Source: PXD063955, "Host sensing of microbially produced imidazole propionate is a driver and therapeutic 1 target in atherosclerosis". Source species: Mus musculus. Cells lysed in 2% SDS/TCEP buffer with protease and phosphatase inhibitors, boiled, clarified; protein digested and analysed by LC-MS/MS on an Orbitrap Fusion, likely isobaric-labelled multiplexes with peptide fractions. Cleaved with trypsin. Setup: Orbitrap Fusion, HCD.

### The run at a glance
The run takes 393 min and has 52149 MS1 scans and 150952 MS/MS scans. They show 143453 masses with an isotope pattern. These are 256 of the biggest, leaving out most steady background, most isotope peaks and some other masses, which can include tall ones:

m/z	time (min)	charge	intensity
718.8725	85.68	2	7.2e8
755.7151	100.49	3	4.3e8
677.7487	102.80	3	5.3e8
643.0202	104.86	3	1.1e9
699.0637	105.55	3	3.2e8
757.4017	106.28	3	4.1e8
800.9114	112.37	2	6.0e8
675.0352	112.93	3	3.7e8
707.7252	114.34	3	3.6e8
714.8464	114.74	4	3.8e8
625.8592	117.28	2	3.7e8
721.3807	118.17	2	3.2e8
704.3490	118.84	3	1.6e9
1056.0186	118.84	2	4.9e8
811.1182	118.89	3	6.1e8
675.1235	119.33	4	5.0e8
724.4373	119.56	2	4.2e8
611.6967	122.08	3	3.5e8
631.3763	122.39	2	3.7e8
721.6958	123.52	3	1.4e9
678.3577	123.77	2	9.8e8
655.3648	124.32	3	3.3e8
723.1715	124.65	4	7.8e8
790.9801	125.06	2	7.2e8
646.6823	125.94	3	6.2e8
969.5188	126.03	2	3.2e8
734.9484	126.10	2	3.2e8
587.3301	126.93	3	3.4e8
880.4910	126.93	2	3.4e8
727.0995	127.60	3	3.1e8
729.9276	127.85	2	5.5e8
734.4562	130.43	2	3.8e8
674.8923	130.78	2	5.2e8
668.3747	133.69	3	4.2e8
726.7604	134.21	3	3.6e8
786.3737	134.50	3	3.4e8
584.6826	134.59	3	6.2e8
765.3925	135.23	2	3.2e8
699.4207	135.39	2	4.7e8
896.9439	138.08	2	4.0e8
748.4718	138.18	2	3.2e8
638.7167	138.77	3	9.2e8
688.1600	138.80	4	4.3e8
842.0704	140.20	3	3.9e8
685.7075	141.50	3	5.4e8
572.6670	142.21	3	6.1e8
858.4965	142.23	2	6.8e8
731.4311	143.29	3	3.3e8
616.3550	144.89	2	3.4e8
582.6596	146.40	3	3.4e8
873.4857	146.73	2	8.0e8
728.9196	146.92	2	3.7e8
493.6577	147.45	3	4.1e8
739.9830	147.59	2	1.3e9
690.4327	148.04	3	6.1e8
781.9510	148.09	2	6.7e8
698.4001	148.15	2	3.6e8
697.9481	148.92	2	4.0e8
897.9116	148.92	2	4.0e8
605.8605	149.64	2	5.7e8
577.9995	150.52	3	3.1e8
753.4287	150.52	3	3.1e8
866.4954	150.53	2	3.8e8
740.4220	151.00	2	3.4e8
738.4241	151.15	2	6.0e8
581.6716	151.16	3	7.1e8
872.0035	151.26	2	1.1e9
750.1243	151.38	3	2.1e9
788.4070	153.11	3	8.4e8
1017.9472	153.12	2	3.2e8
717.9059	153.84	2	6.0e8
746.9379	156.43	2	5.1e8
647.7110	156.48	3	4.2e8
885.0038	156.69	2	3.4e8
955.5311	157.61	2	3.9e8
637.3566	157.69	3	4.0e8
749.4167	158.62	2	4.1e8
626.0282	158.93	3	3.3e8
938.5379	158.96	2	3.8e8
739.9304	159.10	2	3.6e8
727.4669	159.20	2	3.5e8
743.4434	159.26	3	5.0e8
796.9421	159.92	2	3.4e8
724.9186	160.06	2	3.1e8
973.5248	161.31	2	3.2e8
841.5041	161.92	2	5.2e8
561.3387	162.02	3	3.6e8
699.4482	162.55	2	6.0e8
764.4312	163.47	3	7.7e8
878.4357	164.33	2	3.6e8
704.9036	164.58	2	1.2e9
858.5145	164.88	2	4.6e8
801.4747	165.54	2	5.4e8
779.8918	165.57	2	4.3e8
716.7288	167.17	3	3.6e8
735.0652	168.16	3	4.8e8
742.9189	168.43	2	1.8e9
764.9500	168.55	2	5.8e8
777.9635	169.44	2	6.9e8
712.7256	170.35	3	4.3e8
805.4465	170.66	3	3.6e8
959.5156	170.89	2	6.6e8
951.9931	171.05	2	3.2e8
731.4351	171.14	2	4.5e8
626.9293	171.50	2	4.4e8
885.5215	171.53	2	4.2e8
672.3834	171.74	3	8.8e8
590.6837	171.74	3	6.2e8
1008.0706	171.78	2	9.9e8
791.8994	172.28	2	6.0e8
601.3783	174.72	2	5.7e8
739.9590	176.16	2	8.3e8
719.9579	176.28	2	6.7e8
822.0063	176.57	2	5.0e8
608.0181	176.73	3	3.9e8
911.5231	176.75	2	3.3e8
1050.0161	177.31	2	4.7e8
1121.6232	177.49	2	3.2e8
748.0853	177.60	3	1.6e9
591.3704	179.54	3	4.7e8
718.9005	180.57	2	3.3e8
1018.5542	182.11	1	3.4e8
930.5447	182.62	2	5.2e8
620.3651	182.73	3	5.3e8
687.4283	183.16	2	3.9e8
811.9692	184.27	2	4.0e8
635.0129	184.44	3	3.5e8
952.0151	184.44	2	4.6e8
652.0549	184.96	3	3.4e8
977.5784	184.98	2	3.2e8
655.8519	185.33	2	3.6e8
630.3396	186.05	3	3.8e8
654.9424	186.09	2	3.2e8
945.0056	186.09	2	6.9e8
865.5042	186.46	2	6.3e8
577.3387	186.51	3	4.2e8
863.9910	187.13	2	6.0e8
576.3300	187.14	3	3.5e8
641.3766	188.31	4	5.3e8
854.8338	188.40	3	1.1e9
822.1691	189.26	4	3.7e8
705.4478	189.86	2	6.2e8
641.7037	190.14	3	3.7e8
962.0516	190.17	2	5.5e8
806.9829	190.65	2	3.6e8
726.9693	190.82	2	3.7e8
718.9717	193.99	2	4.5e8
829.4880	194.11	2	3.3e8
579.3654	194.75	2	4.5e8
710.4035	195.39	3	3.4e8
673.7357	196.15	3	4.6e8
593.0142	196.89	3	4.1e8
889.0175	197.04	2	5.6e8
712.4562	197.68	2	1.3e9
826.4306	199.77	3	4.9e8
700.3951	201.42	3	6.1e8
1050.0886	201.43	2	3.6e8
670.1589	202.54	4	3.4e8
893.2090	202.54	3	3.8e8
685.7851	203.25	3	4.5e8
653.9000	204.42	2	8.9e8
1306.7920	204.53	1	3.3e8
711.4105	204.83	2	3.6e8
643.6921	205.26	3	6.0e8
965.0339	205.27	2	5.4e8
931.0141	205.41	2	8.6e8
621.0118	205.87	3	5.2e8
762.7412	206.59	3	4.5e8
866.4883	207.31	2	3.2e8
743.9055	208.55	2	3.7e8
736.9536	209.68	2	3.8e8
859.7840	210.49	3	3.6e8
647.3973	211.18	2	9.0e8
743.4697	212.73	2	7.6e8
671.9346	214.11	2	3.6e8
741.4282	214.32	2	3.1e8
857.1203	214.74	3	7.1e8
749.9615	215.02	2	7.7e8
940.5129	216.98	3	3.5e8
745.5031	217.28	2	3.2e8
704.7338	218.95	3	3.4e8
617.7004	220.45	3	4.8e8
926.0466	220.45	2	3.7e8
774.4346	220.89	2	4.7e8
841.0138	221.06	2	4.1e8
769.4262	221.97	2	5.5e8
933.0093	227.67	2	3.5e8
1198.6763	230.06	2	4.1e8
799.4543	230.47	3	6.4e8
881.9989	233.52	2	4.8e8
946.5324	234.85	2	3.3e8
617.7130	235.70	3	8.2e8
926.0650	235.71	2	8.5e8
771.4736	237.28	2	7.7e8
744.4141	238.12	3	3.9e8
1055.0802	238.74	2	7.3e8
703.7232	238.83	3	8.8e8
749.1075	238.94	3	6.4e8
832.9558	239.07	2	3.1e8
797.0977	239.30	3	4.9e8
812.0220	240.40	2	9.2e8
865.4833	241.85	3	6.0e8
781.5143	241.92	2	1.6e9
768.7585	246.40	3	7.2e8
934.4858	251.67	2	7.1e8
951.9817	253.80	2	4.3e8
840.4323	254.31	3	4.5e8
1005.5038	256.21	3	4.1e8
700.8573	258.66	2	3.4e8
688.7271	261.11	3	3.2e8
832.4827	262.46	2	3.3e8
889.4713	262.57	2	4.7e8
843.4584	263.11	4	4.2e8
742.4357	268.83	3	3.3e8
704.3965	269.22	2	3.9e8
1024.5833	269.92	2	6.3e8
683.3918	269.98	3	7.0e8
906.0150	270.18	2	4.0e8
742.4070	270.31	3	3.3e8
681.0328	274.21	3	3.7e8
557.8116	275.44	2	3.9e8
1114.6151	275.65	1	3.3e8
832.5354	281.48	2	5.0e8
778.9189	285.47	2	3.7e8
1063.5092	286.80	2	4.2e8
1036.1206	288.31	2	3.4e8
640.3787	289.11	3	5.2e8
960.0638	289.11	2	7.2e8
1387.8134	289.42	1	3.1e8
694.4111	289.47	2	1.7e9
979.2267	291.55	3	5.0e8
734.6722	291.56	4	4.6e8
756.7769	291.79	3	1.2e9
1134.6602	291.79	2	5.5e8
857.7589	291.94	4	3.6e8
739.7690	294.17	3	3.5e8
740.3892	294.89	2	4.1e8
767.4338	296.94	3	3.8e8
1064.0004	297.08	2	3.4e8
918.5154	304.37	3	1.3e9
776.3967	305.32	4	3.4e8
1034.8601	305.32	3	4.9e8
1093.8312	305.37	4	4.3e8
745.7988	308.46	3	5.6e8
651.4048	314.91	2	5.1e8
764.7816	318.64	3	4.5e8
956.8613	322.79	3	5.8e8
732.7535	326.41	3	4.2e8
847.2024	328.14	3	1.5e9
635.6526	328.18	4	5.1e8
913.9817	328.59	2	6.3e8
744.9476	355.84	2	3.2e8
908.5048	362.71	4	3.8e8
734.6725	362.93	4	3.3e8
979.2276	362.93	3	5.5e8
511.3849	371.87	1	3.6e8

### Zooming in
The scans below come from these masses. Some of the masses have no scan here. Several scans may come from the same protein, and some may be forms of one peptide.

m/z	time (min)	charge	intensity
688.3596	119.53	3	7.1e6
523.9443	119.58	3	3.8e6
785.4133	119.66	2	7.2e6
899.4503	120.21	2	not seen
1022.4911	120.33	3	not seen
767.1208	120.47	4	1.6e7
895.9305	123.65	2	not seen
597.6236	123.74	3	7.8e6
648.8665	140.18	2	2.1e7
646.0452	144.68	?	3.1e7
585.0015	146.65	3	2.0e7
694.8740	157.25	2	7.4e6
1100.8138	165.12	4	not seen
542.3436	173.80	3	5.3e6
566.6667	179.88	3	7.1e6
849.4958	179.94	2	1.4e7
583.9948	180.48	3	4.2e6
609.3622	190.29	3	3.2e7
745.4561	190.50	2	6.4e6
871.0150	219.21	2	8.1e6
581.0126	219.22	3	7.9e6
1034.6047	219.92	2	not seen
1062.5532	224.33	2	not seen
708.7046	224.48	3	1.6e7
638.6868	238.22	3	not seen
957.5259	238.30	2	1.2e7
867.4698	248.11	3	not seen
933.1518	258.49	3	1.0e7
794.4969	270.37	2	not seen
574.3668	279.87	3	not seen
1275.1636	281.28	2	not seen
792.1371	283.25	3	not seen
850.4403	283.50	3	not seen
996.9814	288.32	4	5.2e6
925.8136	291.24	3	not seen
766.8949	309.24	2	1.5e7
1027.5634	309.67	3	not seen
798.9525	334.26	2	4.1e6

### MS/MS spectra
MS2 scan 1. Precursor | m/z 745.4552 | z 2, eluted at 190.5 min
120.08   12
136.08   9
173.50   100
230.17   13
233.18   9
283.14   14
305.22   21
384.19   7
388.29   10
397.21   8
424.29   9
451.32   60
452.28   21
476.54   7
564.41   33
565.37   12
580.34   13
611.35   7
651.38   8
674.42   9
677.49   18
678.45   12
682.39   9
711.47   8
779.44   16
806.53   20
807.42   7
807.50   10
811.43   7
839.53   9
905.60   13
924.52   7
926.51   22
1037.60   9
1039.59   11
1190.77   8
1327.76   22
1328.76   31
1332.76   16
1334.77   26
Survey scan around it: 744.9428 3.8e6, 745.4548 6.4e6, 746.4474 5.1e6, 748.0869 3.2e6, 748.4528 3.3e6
First choice: (tmtpro)-GFAAQFIK(tmtpro) (almost certain)
Protein: CCR4-NOT transcription complex subunit 1 (Cnot1, Q6ZQ08)
Fragment annotation:
451.32 y1
564.41 y2
711.47 y3
839.53 y4
580.34 b3
651.38 b4
779.44 b5
926.51 b6
1039.59 b7
120.08 immonium F
305.22 whole tag
Likely also present: (tmtpro)-FLLEAC(cam)K(tmtpro), 2+, precursor 744.94. Ions: b2 565.37, y2 611.35, b3 678.45, y3 682.39, y4 811.43, y5 924.52, y6 1037.60

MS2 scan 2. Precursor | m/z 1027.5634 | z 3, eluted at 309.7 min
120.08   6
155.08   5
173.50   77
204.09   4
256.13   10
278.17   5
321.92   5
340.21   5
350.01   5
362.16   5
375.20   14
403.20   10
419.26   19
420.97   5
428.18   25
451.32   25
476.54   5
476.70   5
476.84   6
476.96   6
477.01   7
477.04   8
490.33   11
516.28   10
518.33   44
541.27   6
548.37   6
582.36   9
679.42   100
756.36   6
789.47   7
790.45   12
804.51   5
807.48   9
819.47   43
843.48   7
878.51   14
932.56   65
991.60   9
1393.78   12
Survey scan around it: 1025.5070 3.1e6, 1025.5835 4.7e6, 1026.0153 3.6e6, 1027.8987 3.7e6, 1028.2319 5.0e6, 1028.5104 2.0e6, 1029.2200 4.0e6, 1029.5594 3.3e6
First choice: (tmtpro)-NVPGFLPTNDLSQPTGFLAQPMK(tmtpro) (almost certain)
Protein: CCR4-NOT transcription complex subunit 1 (Cnot1, Q6ZQ08)
Fragment annotation:
451.32 y1
582.36 y2
679.42 y3
340.21 y3++
807.48 y4
878.51 y5
991.60 y6
1393.78 y10
419.26 b1
518.33 b2
819.47 b5
932.56 b6
789.47 y4-H2O
790.45 y4-NH3
490.33 a2
155.08 internal PG
256.13 internal PTG
403.20 internal PTGF
428.18 internal PTND
516.28 internal PTGFL
541.27 internal PTNDL
120.08 immonium F

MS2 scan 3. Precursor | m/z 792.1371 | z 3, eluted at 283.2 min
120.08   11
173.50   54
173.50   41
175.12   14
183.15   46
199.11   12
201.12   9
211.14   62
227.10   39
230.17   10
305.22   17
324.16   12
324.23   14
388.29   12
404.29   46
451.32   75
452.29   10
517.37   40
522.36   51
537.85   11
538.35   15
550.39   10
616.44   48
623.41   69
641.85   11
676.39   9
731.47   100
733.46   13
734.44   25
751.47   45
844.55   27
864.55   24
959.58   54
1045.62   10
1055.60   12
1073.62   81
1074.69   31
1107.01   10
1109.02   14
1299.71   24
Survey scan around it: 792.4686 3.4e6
First choice: no reliable match

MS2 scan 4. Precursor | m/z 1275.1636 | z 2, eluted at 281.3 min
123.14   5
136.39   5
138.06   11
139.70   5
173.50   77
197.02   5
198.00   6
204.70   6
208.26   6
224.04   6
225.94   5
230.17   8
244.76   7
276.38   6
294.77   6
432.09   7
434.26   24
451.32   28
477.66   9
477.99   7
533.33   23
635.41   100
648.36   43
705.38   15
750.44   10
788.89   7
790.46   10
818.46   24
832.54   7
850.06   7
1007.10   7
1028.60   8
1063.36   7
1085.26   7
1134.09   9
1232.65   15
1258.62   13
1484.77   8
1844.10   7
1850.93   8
First choice: (tmtpro)-EVN(deam)GLPIMESNYFDPSK(tmtpro) (almost certain)
Protein: NADH dehydrogenase [ubiquinone] 1 beta subcomplex subunit 11, mitochondrial (Ndufb11, O09111)
Fragment annotation:
451.32 y1
635.41 y3
750.44 y4
434.26 b1
533.33 b2
648.36 b3
705.38 b4
818.46 b5
1028.60 b7
790.46 a5

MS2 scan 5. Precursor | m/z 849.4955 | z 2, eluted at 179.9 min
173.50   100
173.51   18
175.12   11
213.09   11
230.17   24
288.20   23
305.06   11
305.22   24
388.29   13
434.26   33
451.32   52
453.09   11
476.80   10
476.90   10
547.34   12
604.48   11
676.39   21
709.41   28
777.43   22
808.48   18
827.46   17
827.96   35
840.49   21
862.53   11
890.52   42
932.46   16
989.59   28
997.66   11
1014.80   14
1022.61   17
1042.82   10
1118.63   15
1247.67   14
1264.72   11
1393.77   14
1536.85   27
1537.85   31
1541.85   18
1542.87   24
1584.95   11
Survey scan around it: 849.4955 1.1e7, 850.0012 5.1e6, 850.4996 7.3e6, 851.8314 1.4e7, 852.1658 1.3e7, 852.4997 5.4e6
First choice: (tmtpro)-EIETLVEEK(tmtpro) (almost certain)
Protein: Prolyl 3-hydroxylase 1 (P3h1, Q3V1T4)
Fragment annotation:
451.32 y1
709.41 y3
808.48 y4
1022.61 y6
1264.72 y8
434.26 b1
547.34 b2
676.39 b3
777.43 b4
890.52 b5
989.59 b6
1118.63 b7
1247.67 b8
862.53 a5
840.49 p-H2O++
305.22 whole tag

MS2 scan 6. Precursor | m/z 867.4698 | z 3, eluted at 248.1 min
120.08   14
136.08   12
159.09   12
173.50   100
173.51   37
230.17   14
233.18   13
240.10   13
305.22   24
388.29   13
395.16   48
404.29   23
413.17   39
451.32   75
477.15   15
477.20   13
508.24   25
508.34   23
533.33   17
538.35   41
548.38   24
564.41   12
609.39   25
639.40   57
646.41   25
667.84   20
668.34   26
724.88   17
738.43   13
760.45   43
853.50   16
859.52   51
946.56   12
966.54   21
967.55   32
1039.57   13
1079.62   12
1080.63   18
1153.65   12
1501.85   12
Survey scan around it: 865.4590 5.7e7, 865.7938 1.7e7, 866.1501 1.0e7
First choice: (tmtpro)-VELNVSC(cam)NNLLDADVTSK(tmtpro) as its M+1 isotope (highly likely)
Protein: Copine-3 (Cpne3, Q8BT60)
Fragment annotation:
451.32 y1
538.35 y2
639.40 y3
853.50 y5
1039.57 y7
404.29 b1
533.33 b2
646.41 b3
760.45 b4
859.52 b5
946.56 b6
305.22 whole tag

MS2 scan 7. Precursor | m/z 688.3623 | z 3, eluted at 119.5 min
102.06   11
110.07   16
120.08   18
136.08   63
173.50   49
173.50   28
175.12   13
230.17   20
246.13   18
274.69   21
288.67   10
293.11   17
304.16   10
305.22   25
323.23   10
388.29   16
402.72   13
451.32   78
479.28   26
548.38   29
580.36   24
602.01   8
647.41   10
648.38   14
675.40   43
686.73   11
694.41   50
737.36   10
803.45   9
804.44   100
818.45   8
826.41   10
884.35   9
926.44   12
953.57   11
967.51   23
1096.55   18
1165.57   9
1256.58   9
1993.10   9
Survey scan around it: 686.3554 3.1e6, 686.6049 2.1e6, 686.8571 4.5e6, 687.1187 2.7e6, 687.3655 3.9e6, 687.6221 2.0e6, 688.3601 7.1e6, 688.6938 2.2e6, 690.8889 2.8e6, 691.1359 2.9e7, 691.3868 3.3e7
First choice: (tmtpro)-SSPVEYEC(cam)INEK(tmtpro) (almost certain)
Protein: Copine-3 (Cpne3, Q8BT60)
Fragment annotation:
451.32 y1
580.36 y2
694.41 y3
479.28 b2
675.40 b4
804.44 b5
967.51 b6
1096.55 b7
1256.58 b8
647.41 a4
293.11 internal EY
102.06 immonium E
136.08 immonium Y
305.22 whole tag

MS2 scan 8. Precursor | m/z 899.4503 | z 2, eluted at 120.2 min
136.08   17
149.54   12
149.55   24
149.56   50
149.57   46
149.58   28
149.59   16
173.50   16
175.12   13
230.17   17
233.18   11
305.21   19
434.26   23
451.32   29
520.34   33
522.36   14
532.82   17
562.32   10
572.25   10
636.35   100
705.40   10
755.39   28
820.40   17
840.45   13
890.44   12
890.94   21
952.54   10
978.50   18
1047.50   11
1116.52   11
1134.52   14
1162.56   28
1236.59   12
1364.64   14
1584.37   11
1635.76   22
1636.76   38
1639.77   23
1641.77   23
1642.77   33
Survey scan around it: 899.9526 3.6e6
First choice: (tmtpro)-EQEELNDAVGFSR (highly likely)
Protein: Poly(A)-specific ribonuclease PARN (Parn, Q8VDG3)
Fragment annotation:
175.12 y1
636.35 y6
978.50 y9
1236.59 y11
1364.64 y12
434.26 b1
562.32 b2
820.40 b4
1162.56 b7
890.44 p-H2O++
890.94 p-NH3++
305.21 whole tag

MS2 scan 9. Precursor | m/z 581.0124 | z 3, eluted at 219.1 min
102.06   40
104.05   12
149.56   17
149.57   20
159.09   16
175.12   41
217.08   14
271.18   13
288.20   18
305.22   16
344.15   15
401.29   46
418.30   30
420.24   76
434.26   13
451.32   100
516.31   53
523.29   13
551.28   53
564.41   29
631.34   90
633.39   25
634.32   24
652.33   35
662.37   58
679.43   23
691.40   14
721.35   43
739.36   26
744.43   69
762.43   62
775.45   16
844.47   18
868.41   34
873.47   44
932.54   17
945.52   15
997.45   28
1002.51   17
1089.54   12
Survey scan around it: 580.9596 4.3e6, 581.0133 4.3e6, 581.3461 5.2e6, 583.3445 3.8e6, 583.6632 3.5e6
First choice: (tmtpro)-ISQEIGNLMK(tmtpro) (almost certain)
Protein: Prolyl 3-hydroxylase 1 (P3h1, Q3V1T4)
Fragment annotation:
451.32 y1
662.37 y9++
418.30 b1
633.39 b3
762.43 b4
932.54 b6
744.43 b4-H2O
102.06 immonium E
104.05 immonium M
305.22 whole tag

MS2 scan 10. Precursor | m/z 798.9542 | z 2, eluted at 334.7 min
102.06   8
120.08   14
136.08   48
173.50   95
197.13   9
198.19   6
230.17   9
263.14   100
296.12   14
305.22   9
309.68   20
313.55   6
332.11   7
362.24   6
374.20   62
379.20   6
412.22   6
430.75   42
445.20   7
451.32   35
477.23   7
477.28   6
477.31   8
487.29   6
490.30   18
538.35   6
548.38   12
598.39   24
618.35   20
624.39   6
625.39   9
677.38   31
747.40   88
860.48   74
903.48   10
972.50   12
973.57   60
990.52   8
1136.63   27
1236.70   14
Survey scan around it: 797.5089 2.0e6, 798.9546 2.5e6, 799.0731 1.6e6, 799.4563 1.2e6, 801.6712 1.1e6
First choice: (tmtpro)-GQQELLYVVPF (almost certain)
Protein: CCR4-NOT transcription complex subunit 1 (Cnot1, Q6ZQ08)
Fragment annotation:
263.14 y2
362.24 b1
490.30 b2
618.35 b3
747.40 b4
860.48 b5
973.57 b6
1136.63 b7
197.13 internal VP
102.06 immonium E
120.08 immonium F
136.08 immonium Y
305.22 whole tag

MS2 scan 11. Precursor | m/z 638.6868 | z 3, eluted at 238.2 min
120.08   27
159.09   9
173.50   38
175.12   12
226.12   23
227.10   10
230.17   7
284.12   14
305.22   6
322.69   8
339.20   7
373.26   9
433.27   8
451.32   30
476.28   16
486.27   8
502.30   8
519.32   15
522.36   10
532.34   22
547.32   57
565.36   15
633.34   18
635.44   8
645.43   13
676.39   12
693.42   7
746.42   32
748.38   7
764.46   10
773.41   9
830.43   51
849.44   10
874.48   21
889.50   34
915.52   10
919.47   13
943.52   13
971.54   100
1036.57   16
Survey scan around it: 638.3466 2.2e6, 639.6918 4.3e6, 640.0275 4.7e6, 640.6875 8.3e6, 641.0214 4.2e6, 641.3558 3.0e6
First choice: (tmtpro)-GNAPEGLPQLMEVVR (almost certain)
Protein: CCR4-NOT transcription complex subunit 1 (Cnot1, Q6ZQ08)
Fragment annotation:
175.12 y1
373.26 y3
502.30 y4
633.34 y5
746.42 y6
874.48 y7
971.54 y8
486.27 y8++
476.28 b2
547.32 b3
773.41 b5
830.43 b6
943.52 b7
519.32 a3
915.52 a7
226.12 internal PQ
227.10 internal PE
284.12 internal PEG
339.20 internal LPQ
305.22 whole tag

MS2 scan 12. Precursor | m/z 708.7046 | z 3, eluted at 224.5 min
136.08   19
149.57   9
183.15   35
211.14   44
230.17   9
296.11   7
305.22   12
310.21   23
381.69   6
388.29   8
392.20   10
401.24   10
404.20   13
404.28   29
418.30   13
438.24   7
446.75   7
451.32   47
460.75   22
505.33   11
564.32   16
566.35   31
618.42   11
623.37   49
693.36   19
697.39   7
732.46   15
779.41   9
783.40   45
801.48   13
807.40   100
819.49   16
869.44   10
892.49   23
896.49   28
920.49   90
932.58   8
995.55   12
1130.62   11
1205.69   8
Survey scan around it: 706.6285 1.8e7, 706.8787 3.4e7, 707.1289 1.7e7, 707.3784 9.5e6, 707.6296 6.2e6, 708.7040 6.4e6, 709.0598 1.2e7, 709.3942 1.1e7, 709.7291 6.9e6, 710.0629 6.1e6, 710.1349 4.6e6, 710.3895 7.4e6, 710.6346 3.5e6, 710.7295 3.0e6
First choice: (tmtpro)-ISLNSLC(cam)YGDMDK(tmtpro) (almost certain)
Protein: Copine-3 (Cpne3, Q8BT60)
Fragment annotation:
451.32 y1
566.35 y2
697.39 y3
869.44 y5
418.30 b1
505.33 b2
618.42 b3
732.46 b4
819.49 b5
932.58 b6
801.48 b5-H2O
136.08 immonium Y
305.22 whole tag

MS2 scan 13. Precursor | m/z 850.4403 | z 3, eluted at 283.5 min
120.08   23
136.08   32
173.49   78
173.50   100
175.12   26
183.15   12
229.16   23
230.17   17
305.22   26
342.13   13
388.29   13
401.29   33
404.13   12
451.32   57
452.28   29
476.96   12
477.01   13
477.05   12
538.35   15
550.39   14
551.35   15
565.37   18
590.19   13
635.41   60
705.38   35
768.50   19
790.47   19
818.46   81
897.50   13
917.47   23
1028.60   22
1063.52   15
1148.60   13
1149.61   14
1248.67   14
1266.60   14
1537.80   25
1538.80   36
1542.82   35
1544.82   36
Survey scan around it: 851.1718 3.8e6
The same neutral mass as scan 4, at another charge, but 2 min later. The peaks in common include scan 4's b4, b5, b7, y1 and y3.
First choice: (tmtpro)-EVN(deam)GLPIMESNYFDPSK(tmtpro) (highly likely)
Protein: NADH dehydrogenase [ubiquinone] 1 beta subcomplex subunit 11, mitochondrial (Ndufb11, O09111)
Fragment annotation:
451.32 y1
538.35 y2
635.41 y3
897.50 y5
705.38 b4
818.46 b5
1028.60 b7
790.47 a5
120.08 immonium F
136.08 immonium Y
305.22 whole tag

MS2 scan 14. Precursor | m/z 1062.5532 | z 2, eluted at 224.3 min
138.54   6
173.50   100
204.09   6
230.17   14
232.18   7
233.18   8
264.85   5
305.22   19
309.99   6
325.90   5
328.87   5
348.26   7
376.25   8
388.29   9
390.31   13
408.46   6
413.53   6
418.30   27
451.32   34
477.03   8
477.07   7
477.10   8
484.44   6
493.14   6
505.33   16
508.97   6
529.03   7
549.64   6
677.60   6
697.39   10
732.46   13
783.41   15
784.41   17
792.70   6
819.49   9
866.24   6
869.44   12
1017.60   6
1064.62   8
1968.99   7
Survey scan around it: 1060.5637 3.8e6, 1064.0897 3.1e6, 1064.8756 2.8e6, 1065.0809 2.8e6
Same neutral mass as scan 12, in a different charge state and at about the same time. The peaks in common include that scan's b1, b2, b4, b5, y1, y3 and y5.
First choice: (tmtpro)-ISLNSLC(cam)YGDMDK(tmtpro) (almost certain)
Protein: Copine-3 (Cpne3, Q8BT60)
Fragment annotation:
451.32 y1
697.39 y3
869.44 y5
418.30 b1
505.33 b2
732.46 b4
819.49 b5
390.31 a1
305.22 whole tag

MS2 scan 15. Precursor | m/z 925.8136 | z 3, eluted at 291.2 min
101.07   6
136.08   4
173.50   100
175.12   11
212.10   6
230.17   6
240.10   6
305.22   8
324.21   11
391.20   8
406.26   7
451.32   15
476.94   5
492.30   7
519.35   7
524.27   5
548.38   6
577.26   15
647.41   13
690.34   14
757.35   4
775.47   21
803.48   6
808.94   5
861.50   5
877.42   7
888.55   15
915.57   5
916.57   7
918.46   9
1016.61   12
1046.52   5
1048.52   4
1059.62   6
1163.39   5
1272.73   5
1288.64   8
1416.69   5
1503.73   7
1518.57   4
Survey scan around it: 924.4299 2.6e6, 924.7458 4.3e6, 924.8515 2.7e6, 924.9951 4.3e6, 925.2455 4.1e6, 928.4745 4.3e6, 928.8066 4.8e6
First choice: (tmtpro)-TLQQLQQQSQELQEVLGETDR (highly likely)
Protein: V-type proton ATPase subunit a (Tcirg1, Q91W06)
Fragment annotation:
175.12 y1
391.20 y3
577.26 y5
690.34 y6
918.46 y8
1046.52 y9
1288.64 y11
1416.69 y12
1503.73 y13
406.26 b1
519.35 b2
647.41 b3
775.47 b4
888.55 b5
1016.61 b6
1272.73 b8
101.07 immonium Q
305.22 whole tag

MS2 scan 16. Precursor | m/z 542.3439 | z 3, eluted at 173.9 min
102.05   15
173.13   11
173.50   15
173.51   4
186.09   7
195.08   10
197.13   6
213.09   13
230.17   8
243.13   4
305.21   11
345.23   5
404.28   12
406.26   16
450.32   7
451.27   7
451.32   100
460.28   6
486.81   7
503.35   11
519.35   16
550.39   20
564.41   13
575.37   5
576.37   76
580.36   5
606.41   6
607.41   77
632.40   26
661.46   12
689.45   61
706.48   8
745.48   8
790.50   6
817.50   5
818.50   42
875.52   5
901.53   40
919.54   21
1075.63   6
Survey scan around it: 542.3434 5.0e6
First choice: (tmtpro)-TIGLETVGVK(tmtpro) (almost certain)
Protein: Thioredoxin reductase 1, cytoplasmic (Txnrd1, Q9JMH6)
Fragment annotation:
451.32 y1
550.39 y2
607.41 y3
706.48 y4
406.26 b1
519.35 b2
576.37 b3
689.45 b4
818.50 b5
919.54 b6
1075.63 b8
345.23 y4-NH3++
790.50 y5-NH3
460.28 y6-NH3++
901.53 b6-H2O
661.46 a4
243.13 internal LE
102.05 immonium E
305.21 whole tag

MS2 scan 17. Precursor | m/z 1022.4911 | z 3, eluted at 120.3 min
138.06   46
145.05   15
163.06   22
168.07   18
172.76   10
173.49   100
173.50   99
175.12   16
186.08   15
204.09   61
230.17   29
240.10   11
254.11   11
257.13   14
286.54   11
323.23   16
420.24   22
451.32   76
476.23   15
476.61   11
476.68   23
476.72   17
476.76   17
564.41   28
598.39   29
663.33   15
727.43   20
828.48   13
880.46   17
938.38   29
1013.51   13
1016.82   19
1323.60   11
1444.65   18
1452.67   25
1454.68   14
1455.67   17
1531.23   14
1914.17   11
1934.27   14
First choice: (tmtpro)-DQDC(cam)DK(tmtpro)FNQC(cam)GTC(cam)TEFK(tmtpro) (highly likely)
Protein: Cathepsin Z (Ctsz, Q9WUU7)
Fragment annotation:
451.32 y1
598.39 y2
727.43 y3
828.48 y4
1323.60 y16++
420.24 b1
663.33 b3
938.38 b5
1016.82 p-NH3+++

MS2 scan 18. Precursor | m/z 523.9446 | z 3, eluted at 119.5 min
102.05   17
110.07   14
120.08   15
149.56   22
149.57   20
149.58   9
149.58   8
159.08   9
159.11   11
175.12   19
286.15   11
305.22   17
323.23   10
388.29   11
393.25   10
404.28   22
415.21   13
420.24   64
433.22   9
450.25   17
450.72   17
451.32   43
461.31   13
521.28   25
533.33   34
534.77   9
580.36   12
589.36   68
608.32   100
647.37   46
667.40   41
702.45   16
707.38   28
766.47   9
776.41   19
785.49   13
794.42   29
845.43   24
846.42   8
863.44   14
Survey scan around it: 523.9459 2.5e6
First choice: (tmtpro)-DLNESVSAFQR (almost certain)
Protein: V-type proton ATPase subunit a (Tcirg1, Q91W06)
Fragment annotation:
175.12 y1
450.25 y3
521.28 y4
608.32 y5
707.38 y6
794.42 y7
420.24 b1
533.33 b2
647.37 b3
776.41 b4
863.44 b5
286.15 y2-NH3
433.22 y3-NH3
845.43 b5-H2O
846.42 b5-NH3
159.08 internal SA
102.05 immonium E
120.08 immonium F
305.22 whole tag

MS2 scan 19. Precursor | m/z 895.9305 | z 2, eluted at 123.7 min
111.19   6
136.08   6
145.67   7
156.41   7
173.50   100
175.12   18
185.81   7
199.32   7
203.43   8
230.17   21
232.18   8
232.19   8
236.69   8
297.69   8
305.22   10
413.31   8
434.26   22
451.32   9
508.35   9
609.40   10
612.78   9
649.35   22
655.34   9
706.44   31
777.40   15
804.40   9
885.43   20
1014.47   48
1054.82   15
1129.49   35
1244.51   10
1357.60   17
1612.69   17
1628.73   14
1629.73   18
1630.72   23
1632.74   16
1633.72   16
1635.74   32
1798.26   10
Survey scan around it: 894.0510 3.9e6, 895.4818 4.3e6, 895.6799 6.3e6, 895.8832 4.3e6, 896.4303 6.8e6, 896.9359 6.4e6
First choice: (tmtpro)-EIDDEANSYFQR (almost certain)
Protein: CCR4-NOT transcription complex subunit 1 (Cnot1, Q6ZQ08)
Fragment annotation:
175.12 y1
885.43 y7
1014.47 y8
1129.49 y9
1244.51 y10
1357.60 y11
434.26 b1
777.40 b4
136.08 immonium Y
305.22 whole tag

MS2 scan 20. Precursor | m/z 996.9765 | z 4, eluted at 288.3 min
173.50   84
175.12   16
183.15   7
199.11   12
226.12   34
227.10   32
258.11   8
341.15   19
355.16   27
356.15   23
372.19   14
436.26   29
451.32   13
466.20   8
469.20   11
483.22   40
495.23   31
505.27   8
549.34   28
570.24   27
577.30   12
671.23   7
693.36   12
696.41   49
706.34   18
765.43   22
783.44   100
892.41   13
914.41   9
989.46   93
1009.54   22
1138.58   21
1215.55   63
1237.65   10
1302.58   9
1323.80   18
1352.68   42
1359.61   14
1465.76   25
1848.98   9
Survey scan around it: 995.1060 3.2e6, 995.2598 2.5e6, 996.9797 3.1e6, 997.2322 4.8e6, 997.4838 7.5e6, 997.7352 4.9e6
First choice: (tmtpro)-MLFSPEEVDLPQEQPLPDQQGSPEPGEESLSDR (almost certain)
Protein: Prolyl 3-hydroxylase 1 (P3h1, Q3V1T4)
Fragment annotation:
175.12 y1
577.30 y5
706.34 y6
892.41 y8
989.46 y9
495.23 y9++
1215.55 y11
1302.58 y12
1359.61 y13
914.41 y17++
436.26 b1
549.34 b2
696.41 b3
783.44 b4
1009.54 b6
1138.58 b7
1237.65 b8
1352.68 b9
1465.76 b10
765.43 b4-H2O
199.11 internal PE-CO
226.12 internal PQ
227.10 internal PE
258.11 internal QE
341.15 internal PDQ
355.16 internal PQE
356.15 internal PEE
469.20 internal PDQQ
483.22 internal PQEQ
570.24 internal PEEVD
693.36 internal PQEQPL

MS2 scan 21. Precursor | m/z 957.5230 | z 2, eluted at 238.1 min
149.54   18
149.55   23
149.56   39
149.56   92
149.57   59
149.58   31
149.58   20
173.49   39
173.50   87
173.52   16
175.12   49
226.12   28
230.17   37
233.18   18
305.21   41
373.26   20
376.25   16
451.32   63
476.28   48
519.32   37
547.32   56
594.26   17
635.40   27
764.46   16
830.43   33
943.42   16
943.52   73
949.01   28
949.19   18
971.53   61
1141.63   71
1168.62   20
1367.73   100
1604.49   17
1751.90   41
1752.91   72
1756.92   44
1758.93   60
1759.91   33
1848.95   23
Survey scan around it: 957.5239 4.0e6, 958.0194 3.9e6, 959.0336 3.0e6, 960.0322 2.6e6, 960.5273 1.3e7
Same neutral mass as scan 11, in a different charge state and at about the same time. Shared peaks include that scan's b2, b3, b6, b7, y1, y3 and y8.
First choice: (tmtpro)-GNAPEGLPQLMEVVR (almost certain)
Protein: CCR4-NOT transcription complex subunit 1 (Cnot1, Q6ZQ08)
Fragment annotation:
175.12 y1
373.26 y3
971.53 y8
1141.63 y10
1367.73 y12
476.28 b2
547.32 b3
830.43 b6
943.52 b7
1168.62 b9
519.32 a3
949.01 p-NH3++
305.21 whole tag

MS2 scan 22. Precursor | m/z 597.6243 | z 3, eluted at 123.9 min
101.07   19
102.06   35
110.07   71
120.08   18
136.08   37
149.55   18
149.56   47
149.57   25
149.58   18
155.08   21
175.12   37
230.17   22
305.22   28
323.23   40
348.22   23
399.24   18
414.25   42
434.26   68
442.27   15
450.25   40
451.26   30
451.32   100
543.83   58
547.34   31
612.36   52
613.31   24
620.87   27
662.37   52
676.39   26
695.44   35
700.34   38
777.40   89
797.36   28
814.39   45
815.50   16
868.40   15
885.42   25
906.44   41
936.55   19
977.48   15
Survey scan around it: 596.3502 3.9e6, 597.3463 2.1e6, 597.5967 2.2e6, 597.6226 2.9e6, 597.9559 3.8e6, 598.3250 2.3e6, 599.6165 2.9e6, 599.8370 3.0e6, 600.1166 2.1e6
The same neutral mass as scan 19, at another charge and at about the same time. Recurring here: scan 19's b1, b4, y1 and y7.
First choice: (tmtpro)-EIDDEANSYFQR (almost certain)
Protein: CCR4-NOT transcription complex subunit 1 (Cnot1, Q6ZQ08)
Fragment annotation:
175.12 y1
450.25 y3
613.31 y4
700.34 y5
814.39 y6
885.42 y7
434.26 b1
547.34 b2
662.37 b3
777.40 b4
906.44 b5
977.48 b6
797.36 y6-NH3
868.40 y7-NH3
101.07 immonium Q
102.06 immonium E
120.08 immonium F
136.08 immonium Y
305.22 whole tag

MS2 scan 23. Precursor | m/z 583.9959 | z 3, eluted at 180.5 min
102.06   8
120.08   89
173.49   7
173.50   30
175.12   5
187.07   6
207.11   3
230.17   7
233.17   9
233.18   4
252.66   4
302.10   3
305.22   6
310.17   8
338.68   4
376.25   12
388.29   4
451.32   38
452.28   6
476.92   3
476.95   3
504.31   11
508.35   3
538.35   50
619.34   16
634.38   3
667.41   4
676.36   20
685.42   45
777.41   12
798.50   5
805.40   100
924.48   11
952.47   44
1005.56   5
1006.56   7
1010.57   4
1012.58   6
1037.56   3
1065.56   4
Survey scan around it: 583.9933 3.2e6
First choice: (tmtpro)-AQDGEFIFSK(tmtpro) (almost certain)
Protein: Prostaglandin F2 receptor negative regulator (Ptgfrn, Q9WV91)
Fragment annotation:
451.32 y1
538.35 y2
685.42 y3
798.50 y4
376.25 b1
504.31 b2
619.34 b3
676.36 b4
805.40 b5
952.47 b6
1065.56 b7
667.41 y3-H2O
777.41 a5
924.48 a6
1037.56 a7
187.07 internal GE
302.10 internal DGE
102.06 immonium E
120.08 immonium F
305.22 whole tag

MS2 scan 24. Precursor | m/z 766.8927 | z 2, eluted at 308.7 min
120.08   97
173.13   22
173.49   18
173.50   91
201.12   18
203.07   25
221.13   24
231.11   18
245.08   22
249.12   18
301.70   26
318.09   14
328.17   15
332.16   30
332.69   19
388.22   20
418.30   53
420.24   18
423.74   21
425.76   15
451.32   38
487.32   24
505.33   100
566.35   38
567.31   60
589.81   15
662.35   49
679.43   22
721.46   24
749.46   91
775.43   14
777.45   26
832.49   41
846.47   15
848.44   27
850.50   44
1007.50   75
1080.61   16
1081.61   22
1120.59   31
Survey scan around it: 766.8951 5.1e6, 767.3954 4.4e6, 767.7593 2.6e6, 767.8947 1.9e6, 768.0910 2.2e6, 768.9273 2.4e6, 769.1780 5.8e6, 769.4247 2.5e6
First choice: (tmtpro)-LSPFTFTVDSD (highly likely)
Protein: V-type proton ATPase subunit a (Tcirg1, Q91W06)
Fragment annotation:
418.30 b1
505.33 b2
749.46 b4
850.50 b5
203.07 y2-H2O
318.09 y3-H2O
487.32 b2-H2O
832.49 b5-H2O
1080.61 b7-H2O
721.46 a4
332.16 internal SPF
120.08 immonium F
1081.61 b7-H2O isotope

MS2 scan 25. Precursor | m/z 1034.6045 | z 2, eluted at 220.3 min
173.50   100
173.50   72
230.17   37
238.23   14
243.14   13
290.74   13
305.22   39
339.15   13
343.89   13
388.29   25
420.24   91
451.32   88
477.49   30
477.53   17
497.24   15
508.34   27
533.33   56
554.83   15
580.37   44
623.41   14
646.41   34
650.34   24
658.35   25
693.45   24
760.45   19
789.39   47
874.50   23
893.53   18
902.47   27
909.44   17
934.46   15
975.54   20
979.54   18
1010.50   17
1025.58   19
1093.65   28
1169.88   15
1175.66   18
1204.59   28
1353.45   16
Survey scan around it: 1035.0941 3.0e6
First choice: (tmtpro)-DIINNTSLAELEK(tmtpro) (highly likely)
Protein: Poly(A)-specific ribonuclease PARN (Parn, Q8VDG3)
Fragment annotation:
451.32 y1
580.37 y2
693.45 y3
893.53 y5
1093.65 y7
420.24 b1
533.33 b2
646.41 b3
760.45 b4
874.50 b5
975.54 b6
1175.66 b8
243.14 internal EL
305.22 whole tag

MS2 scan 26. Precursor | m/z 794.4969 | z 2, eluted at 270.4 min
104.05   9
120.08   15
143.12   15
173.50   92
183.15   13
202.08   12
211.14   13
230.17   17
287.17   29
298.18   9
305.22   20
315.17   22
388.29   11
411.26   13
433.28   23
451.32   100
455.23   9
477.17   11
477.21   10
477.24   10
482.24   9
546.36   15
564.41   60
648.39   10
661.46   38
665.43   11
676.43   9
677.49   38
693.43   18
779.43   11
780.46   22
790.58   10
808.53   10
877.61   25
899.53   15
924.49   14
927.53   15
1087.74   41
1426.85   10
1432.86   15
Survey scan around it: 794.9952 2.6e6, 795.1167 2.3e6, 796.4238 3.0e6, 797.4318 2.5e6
First choice: (tmtpro)-QLFSFPIK(tmtpro) (highly likely)
Protein: CCR4-NOT transcription complex subunit 1 (Cnot1, Q6ZQ08)
Fragment annotation:
451.32 y1
564.41 y2
661.46 y3
808.53 y4
433.28 b1
546.36 b2
693.43 b3
780.46 b4
927.53 b5
665.43 a3
899.53 a5
120.08 immonium F
305.22 whole tag

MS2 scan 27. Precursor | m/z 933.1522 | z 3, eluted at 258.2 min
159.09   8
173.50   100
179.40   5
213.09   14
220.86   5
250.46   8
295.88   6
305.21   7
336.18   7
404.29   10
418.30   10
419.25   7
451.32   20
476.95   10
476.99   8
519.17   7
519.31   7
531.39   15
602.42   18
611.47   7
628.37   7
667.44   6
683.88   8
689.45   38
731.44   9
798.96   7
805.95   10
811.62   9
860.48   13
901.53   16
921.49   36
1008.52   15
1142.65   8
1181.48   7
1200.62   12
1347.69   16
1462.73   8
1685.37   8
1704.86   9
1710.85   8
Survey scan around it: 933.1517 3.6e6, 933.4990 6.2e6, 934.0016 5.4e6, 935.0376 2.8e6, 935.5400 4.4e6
First choice: (tmtpro)-LLASPDASTLENSWSPDEEK(tmtpro) (highly likely)
Protein: V-type proton ATPase subunit a (Tcirg1, Q91W06)
Fragment annotation:
451.32 y1
921.49 y5
1008.52 y6
418.30 b1
531.39 b2
602.42 b3
689.45 b4
901.53 b6
1142.65 b9-H2O
159.09 immonium W
305.21 whole tag

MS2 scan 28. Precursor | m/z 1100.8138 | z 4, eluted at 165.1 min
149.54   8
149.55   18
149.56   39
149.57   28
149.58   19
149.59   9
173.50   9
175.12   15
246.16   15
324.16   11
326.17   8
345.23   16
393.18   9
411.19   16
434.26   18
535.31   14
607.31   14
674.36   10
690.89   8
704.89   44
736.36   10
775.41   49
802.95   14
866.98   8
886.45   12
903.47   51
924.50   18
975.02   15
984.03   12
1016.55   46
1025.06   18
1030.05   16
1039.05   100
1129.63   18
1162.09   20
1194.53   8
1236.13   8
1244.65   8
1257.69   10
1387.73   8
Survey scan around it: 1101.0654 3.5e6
First choice: (tmtpro)-ETPSC(cam)PK(tmtpro)PVQDTQPPESPVENSEQLLQTNSGAVAR as its M+1 isotope (highly likely)
Protein: Mitochondrial antiviral-signaling protein (Mavs, Q8VCF0)
Fragment annotation:
175.12 y1
246.16 y2
345.23 y3
674.36 y7
775.41 y8
903.47 y9
1016.55 y10
1129.63 y11
1257.69 y12
1162.09 y22++
434.26 b1
535.31 b2
704.89 b7++
802.95 b9++
866.98 b10++
924.50 b11++
975.02 b12++
1039.05 b13++
886.45 y9-NH3
1030.05 b13-H2O++
324.16 internal PPE
326.17 internal PVE
411.19 internal PPES
607.31 internal PPESPV

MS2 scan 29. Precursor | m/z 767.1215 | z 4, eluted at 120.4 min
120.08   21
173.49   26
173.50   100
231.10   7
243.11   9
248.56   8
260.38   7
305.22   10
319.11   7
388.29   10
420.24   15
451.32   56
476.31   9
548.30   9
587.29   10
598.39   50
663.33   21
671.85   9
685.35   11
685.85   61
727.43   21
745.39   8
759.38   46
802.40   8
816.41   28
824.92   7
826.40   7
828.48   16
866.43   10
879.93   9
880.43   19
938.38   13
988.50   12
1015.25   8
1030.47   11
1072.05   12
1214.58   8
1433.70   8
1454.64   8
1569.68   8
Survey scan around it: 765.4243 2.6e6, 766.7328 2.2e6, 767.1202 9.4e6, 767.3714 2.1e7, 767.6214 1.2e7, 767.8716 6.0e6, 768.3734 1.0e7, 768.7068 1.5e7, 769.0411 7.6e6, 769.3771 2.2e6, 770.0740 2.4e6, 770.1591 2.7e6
Same neutral mass as scan 17, at another charge and at about the same time. Recurring here: that scan's b1, b3, b5, y1, y2, y3 and y4.
First choice: (tmtpro)-DQDC(cam)DK(tmtpro)FNQC(cam)GTC(cam)TEFK(tmtpro) (almost certain)
Protein: Cathepsin Z (Ctsz, Q9WUU7)
Fragment annotation:
451.32 y1
598.39 y2
727.43 y3
828.48 y4
420.24 b1
548.30 b2
663.33 b3
938.38 b5
685.85 b6++
759.38 b7++
816.41 b8++
880.43 b9++
1030.47 b12-H2O++
231.10 internal TE
243.11 internal NQ
319.11 internal C(cam)GT
120.08 immonium F
305.22 whole tag

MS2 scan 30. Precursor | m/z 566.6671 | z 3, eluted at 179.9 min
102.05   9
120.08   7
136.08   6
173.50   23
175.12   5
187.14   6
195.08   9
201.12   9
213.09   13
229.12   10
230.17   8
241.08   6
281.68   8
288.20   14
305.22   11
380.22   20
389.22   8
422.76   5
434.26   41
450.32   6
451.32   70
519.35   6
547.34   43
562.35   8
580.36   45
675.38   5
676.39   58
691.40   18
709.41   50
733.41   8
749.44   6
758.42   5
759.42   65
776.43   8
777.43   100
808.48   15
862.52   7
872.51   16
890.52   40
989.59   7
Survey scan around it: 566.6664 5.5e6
Same neutral mass as scan 5, in a different charge state and at about the same time. Recurring here: scan 5's b2, b3, b4, b5, b6, y1, y3 and y4.
First choice: (tmtpro)-EIETLVEEK(tmtpro) (almost certain)
Protein: Prolyl 3-hydroxylase 1 (P3h1, Q3V1T4)
Fragment annotation:
451.32 y1
580.36 y2
709.41 y3
808.48 y4
434.26 b1
547.34 b2
676.39 b3
777.43 b4
890.52 b5
989.59 b6
562.35 y2-H2O
281.68 y2-H2O++
691.40 y3-H2O
759.42 b4-H2O
872.51 b5-H2O
519.35 a2
749.44 a4
862.52 a5
201.12 internal VE-CO
229.12 internal VE
102.05 immonium E
305.22 whole tag

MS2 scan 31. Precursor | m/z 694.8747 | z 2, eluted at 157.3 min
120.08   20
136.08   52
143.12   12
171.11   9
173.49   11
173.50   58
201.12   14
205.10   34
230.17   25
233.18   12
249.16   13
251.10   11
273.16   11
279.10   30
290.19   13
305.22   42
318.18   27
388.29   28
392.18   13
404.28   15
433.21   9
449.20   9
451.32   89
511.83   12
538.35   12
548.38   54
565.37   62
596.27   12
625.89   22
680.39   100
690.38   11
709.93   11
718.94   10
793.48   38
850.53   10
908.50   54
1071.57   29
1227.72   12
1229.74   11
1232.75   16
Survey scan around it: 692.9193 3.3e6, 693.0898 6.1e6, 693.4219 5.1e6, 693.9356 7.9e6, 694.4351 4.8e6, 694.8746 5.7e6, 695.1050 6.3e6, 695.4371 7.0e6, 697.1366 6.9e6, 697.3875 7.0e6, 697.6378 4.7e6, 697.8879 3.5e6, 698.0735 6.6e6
First choice: FGIYDIDNK(tmtpro) (almost certain)
Protein: Copine-3 (Cpne3, Q8BT60) (or a close relative)
Fragment annotation:
451.32 y1
565.37 y2
680.39 y3
793.48 y4
908.50 y5
1071.57 y6
205.10 b2
318.18 b3
596.27 b5
290.19 a3
143.12 internal GI-CO
171.11 internal GI
251.10 internal YD-CO
279.10 internal YD
392.18 internal IYD
449.20 internal GIYD
120.08 immonium F
136.08 immonium Y
305.22 whole tag

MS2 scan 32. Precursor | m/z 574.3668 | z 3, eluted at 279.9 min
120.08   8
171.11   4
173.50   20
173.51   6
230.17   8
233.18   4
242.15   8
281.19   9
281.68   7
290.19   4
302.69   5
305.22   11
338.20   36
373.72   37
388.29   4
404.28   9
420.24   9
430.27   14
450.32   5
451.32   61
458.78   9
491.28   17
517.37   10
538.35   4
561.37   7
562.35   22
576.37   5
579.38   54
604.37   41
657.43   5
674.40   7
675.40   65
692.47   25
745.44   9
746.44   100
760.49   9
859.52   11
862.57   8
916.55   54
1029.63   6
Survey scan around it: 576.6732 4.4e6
First choice: (tmtpro)-DAIAALGLLQK(tmtpro) (almost certain)
Protein: CCR4-NOT transcription complex subunit 1 (Cnot1, Q6ZQ08)
Fragment annotation:
451.32 y1
579.38 y2
290.19 y2++
692.47 y3
862.57 y5
420.24 b1
491.28 b2
604.37 b3
675.40 b4
746.44 b5
859.52 b6
916.55 b7
1029.63 b8
562.35 y2-NH3
281.68 y2-NH3++
576.37 a3
171.11 internal LG
242.15 internal LQ
305.22 whole tag

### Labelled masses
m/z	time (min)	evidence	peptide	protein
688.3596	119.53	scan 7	(tmtpro)-SSPVEYEC(cam)INEK(tmtpro)	Cpne3
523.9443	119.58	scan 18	(tmtpro)-DLNESVSAFQR	Tcirg1
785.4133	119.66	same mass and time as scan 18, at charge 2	(tmtpro)-DLNESVSAFQR	Tcirg1
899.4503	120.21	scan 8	(tmtpro)-EQEELNDAVGFSR	Parn
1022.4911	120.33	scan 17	(tmtpro)-DQDC(cam)DK(tmtpro)FNQC(cam)GTC(cam)TEFK(tmtpro)	Ctsz
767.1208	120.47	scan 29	(tmtpro)-DQDC(cam)DK(tmtpro)FNQC(cam)GTC(cam)TEFK(tmtpro)	Ctsz
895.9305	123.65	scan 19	(tmtpro)-EIDDEANSYFQR	Cnot1
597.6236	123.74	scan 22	(tmtpro)-EIDDEANSYFQR	Cnot1
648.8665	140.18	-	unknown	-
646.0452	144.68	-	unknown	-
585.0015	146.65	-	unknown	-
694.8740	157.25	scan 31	FGIYDIDNK(tmtpro)	Cpne3 (or a close relative)
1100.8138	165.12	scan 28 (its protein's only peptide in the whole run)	(tmtpro)-ETPSC(cam)PK(tmtpro)PVQDTQPPESPVENSEQLLQTNSGAVAR as its M+1 isotope	Mavs (rests on one peptide)
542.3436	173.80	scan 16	(tmtpro)-TIGLETVGVK(tmtpro)	Txnrd1
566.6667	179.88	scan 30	(tmtpro)-EIETLVEEK(tmtpro)	P3h1
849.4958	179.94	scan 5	(tmtpro)-EIETLVEEK(tmtpro)	P3h1
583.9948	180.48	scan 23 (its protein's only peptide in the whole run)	(tmtpro)-AQDGEFIFSK(tmtpro)	Ptgfrn (rests on one peptide)
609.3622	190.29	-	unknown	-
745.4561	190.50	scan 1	(tmtpro)-GFAAQFIK(tmtpro)	Cnot1
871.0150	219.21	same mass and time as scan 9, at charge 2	(tmtpro)-ISQEIGNLMK(tmtpro)	P3h1
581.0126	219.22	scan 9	(tmtpro)-ISQEIGNLMK(tmtpro)	P3h1
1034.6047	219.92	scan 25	(tmtpro)-DIINNTSLAELEK(tmtpro)	Parn
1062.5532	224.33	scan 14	(tmtpro)-ISLNSLC(cam)YGDMDK(tmtpro)	Cpne3
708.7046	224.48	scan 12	(tmtpro)-ISLNSLC(cam)YGDMDK(tmtpro)	Cpne3
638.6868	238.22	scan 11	(tmtpro)-GNAPEGLPQLMEVVR	Cnot1
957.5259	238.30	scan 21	(tmtpro)-GNAPEGLPQLMEVVR	Cnot1
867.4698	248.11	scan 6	(tmtpro)-VELNVSC(cam)NNLLDADVTSK(tmtpro) as its M+1 isotope	Cpne3
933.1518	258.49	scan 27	(tmtpro)-LLASPDASTLENSWSPDEEK(tmtpro)	Tcirg1
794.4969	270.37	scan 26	(tmtpro)-QLFSFPIK(tmtpro)	Cnot1
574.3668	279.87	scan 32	(tmtpro)-DAIAALGLLQK(tmtpro)	Cnot1
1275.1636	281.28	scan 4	(tmtpro)-EVN(deam)GLPIMESNYFDPSK(tmtpro)	Ndufb11
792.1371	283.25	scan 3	unknown	-
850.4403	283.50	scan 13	(tmtpro)-EVN(deam)GLPIMESNYFDPSK(tmtpro)	Ndufb11
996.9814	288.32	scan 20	(tmtpro)-MLFSPEEVDLPQEQPLPDQQGSPEPGEESLSDR	P3h1
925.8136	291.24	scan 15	(tmtpro)-TLQQLQQQSQELQEVLGETDR	Tcirg1
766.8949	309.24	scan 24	(tmtpro)-LSPFTFTVDSD	Tcirg1
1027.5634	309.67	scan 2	(tmtpro)-NVPGFLPTNDLSQPTGFLAQPMK(tmtpro)	Cnot1
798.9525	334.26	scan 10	(tmtpro)-GQQELLYVVPF	Cnot1

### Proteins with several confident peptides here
- Scans 1, 2, 10, 11, 19, 21, 22, 26 and 32: 7 peptides of CCR4-NOT transcription complex subunit 1 (Cnot1, Q6ZQ08). These scans cover residues 143-150, 471-478, 842-853, 1227-1237, 1577-1599, 1653-1663 and 1799-1813 of its 2375 residues.
- Scans 5, 9, 20 and 30: 3 peptides of Prolyl 3-hydroxylase 1 (P3h1, Q3V1T4). These scans cover residues 420-438 and 699-731 of its 739 residues.
- Scans 6, 7, 12, 14 and 31: 4 peptides of Copine-3 (Cpne3, Q8BT60). These scans cover residues 9-26, 77-85, 196-208 and 242-253 of its 533 residues. 1 of the peptides could also come from a close relative.
- Scans 8 and 25: 2 peptides of Poly(A)-specific ribonuclease PARN (Parn, Q8VDG3). These scans cover residues 253-265 and 329-341 of its 624 residues.
- Scans 15, 18, 24 and 27: 4 peptides of V-type proton ATPase subunit a (Tcirg1, Q91W06). These scans cover residues 39-49, 257-277, 681-700 and 824-834 of its 834 residues.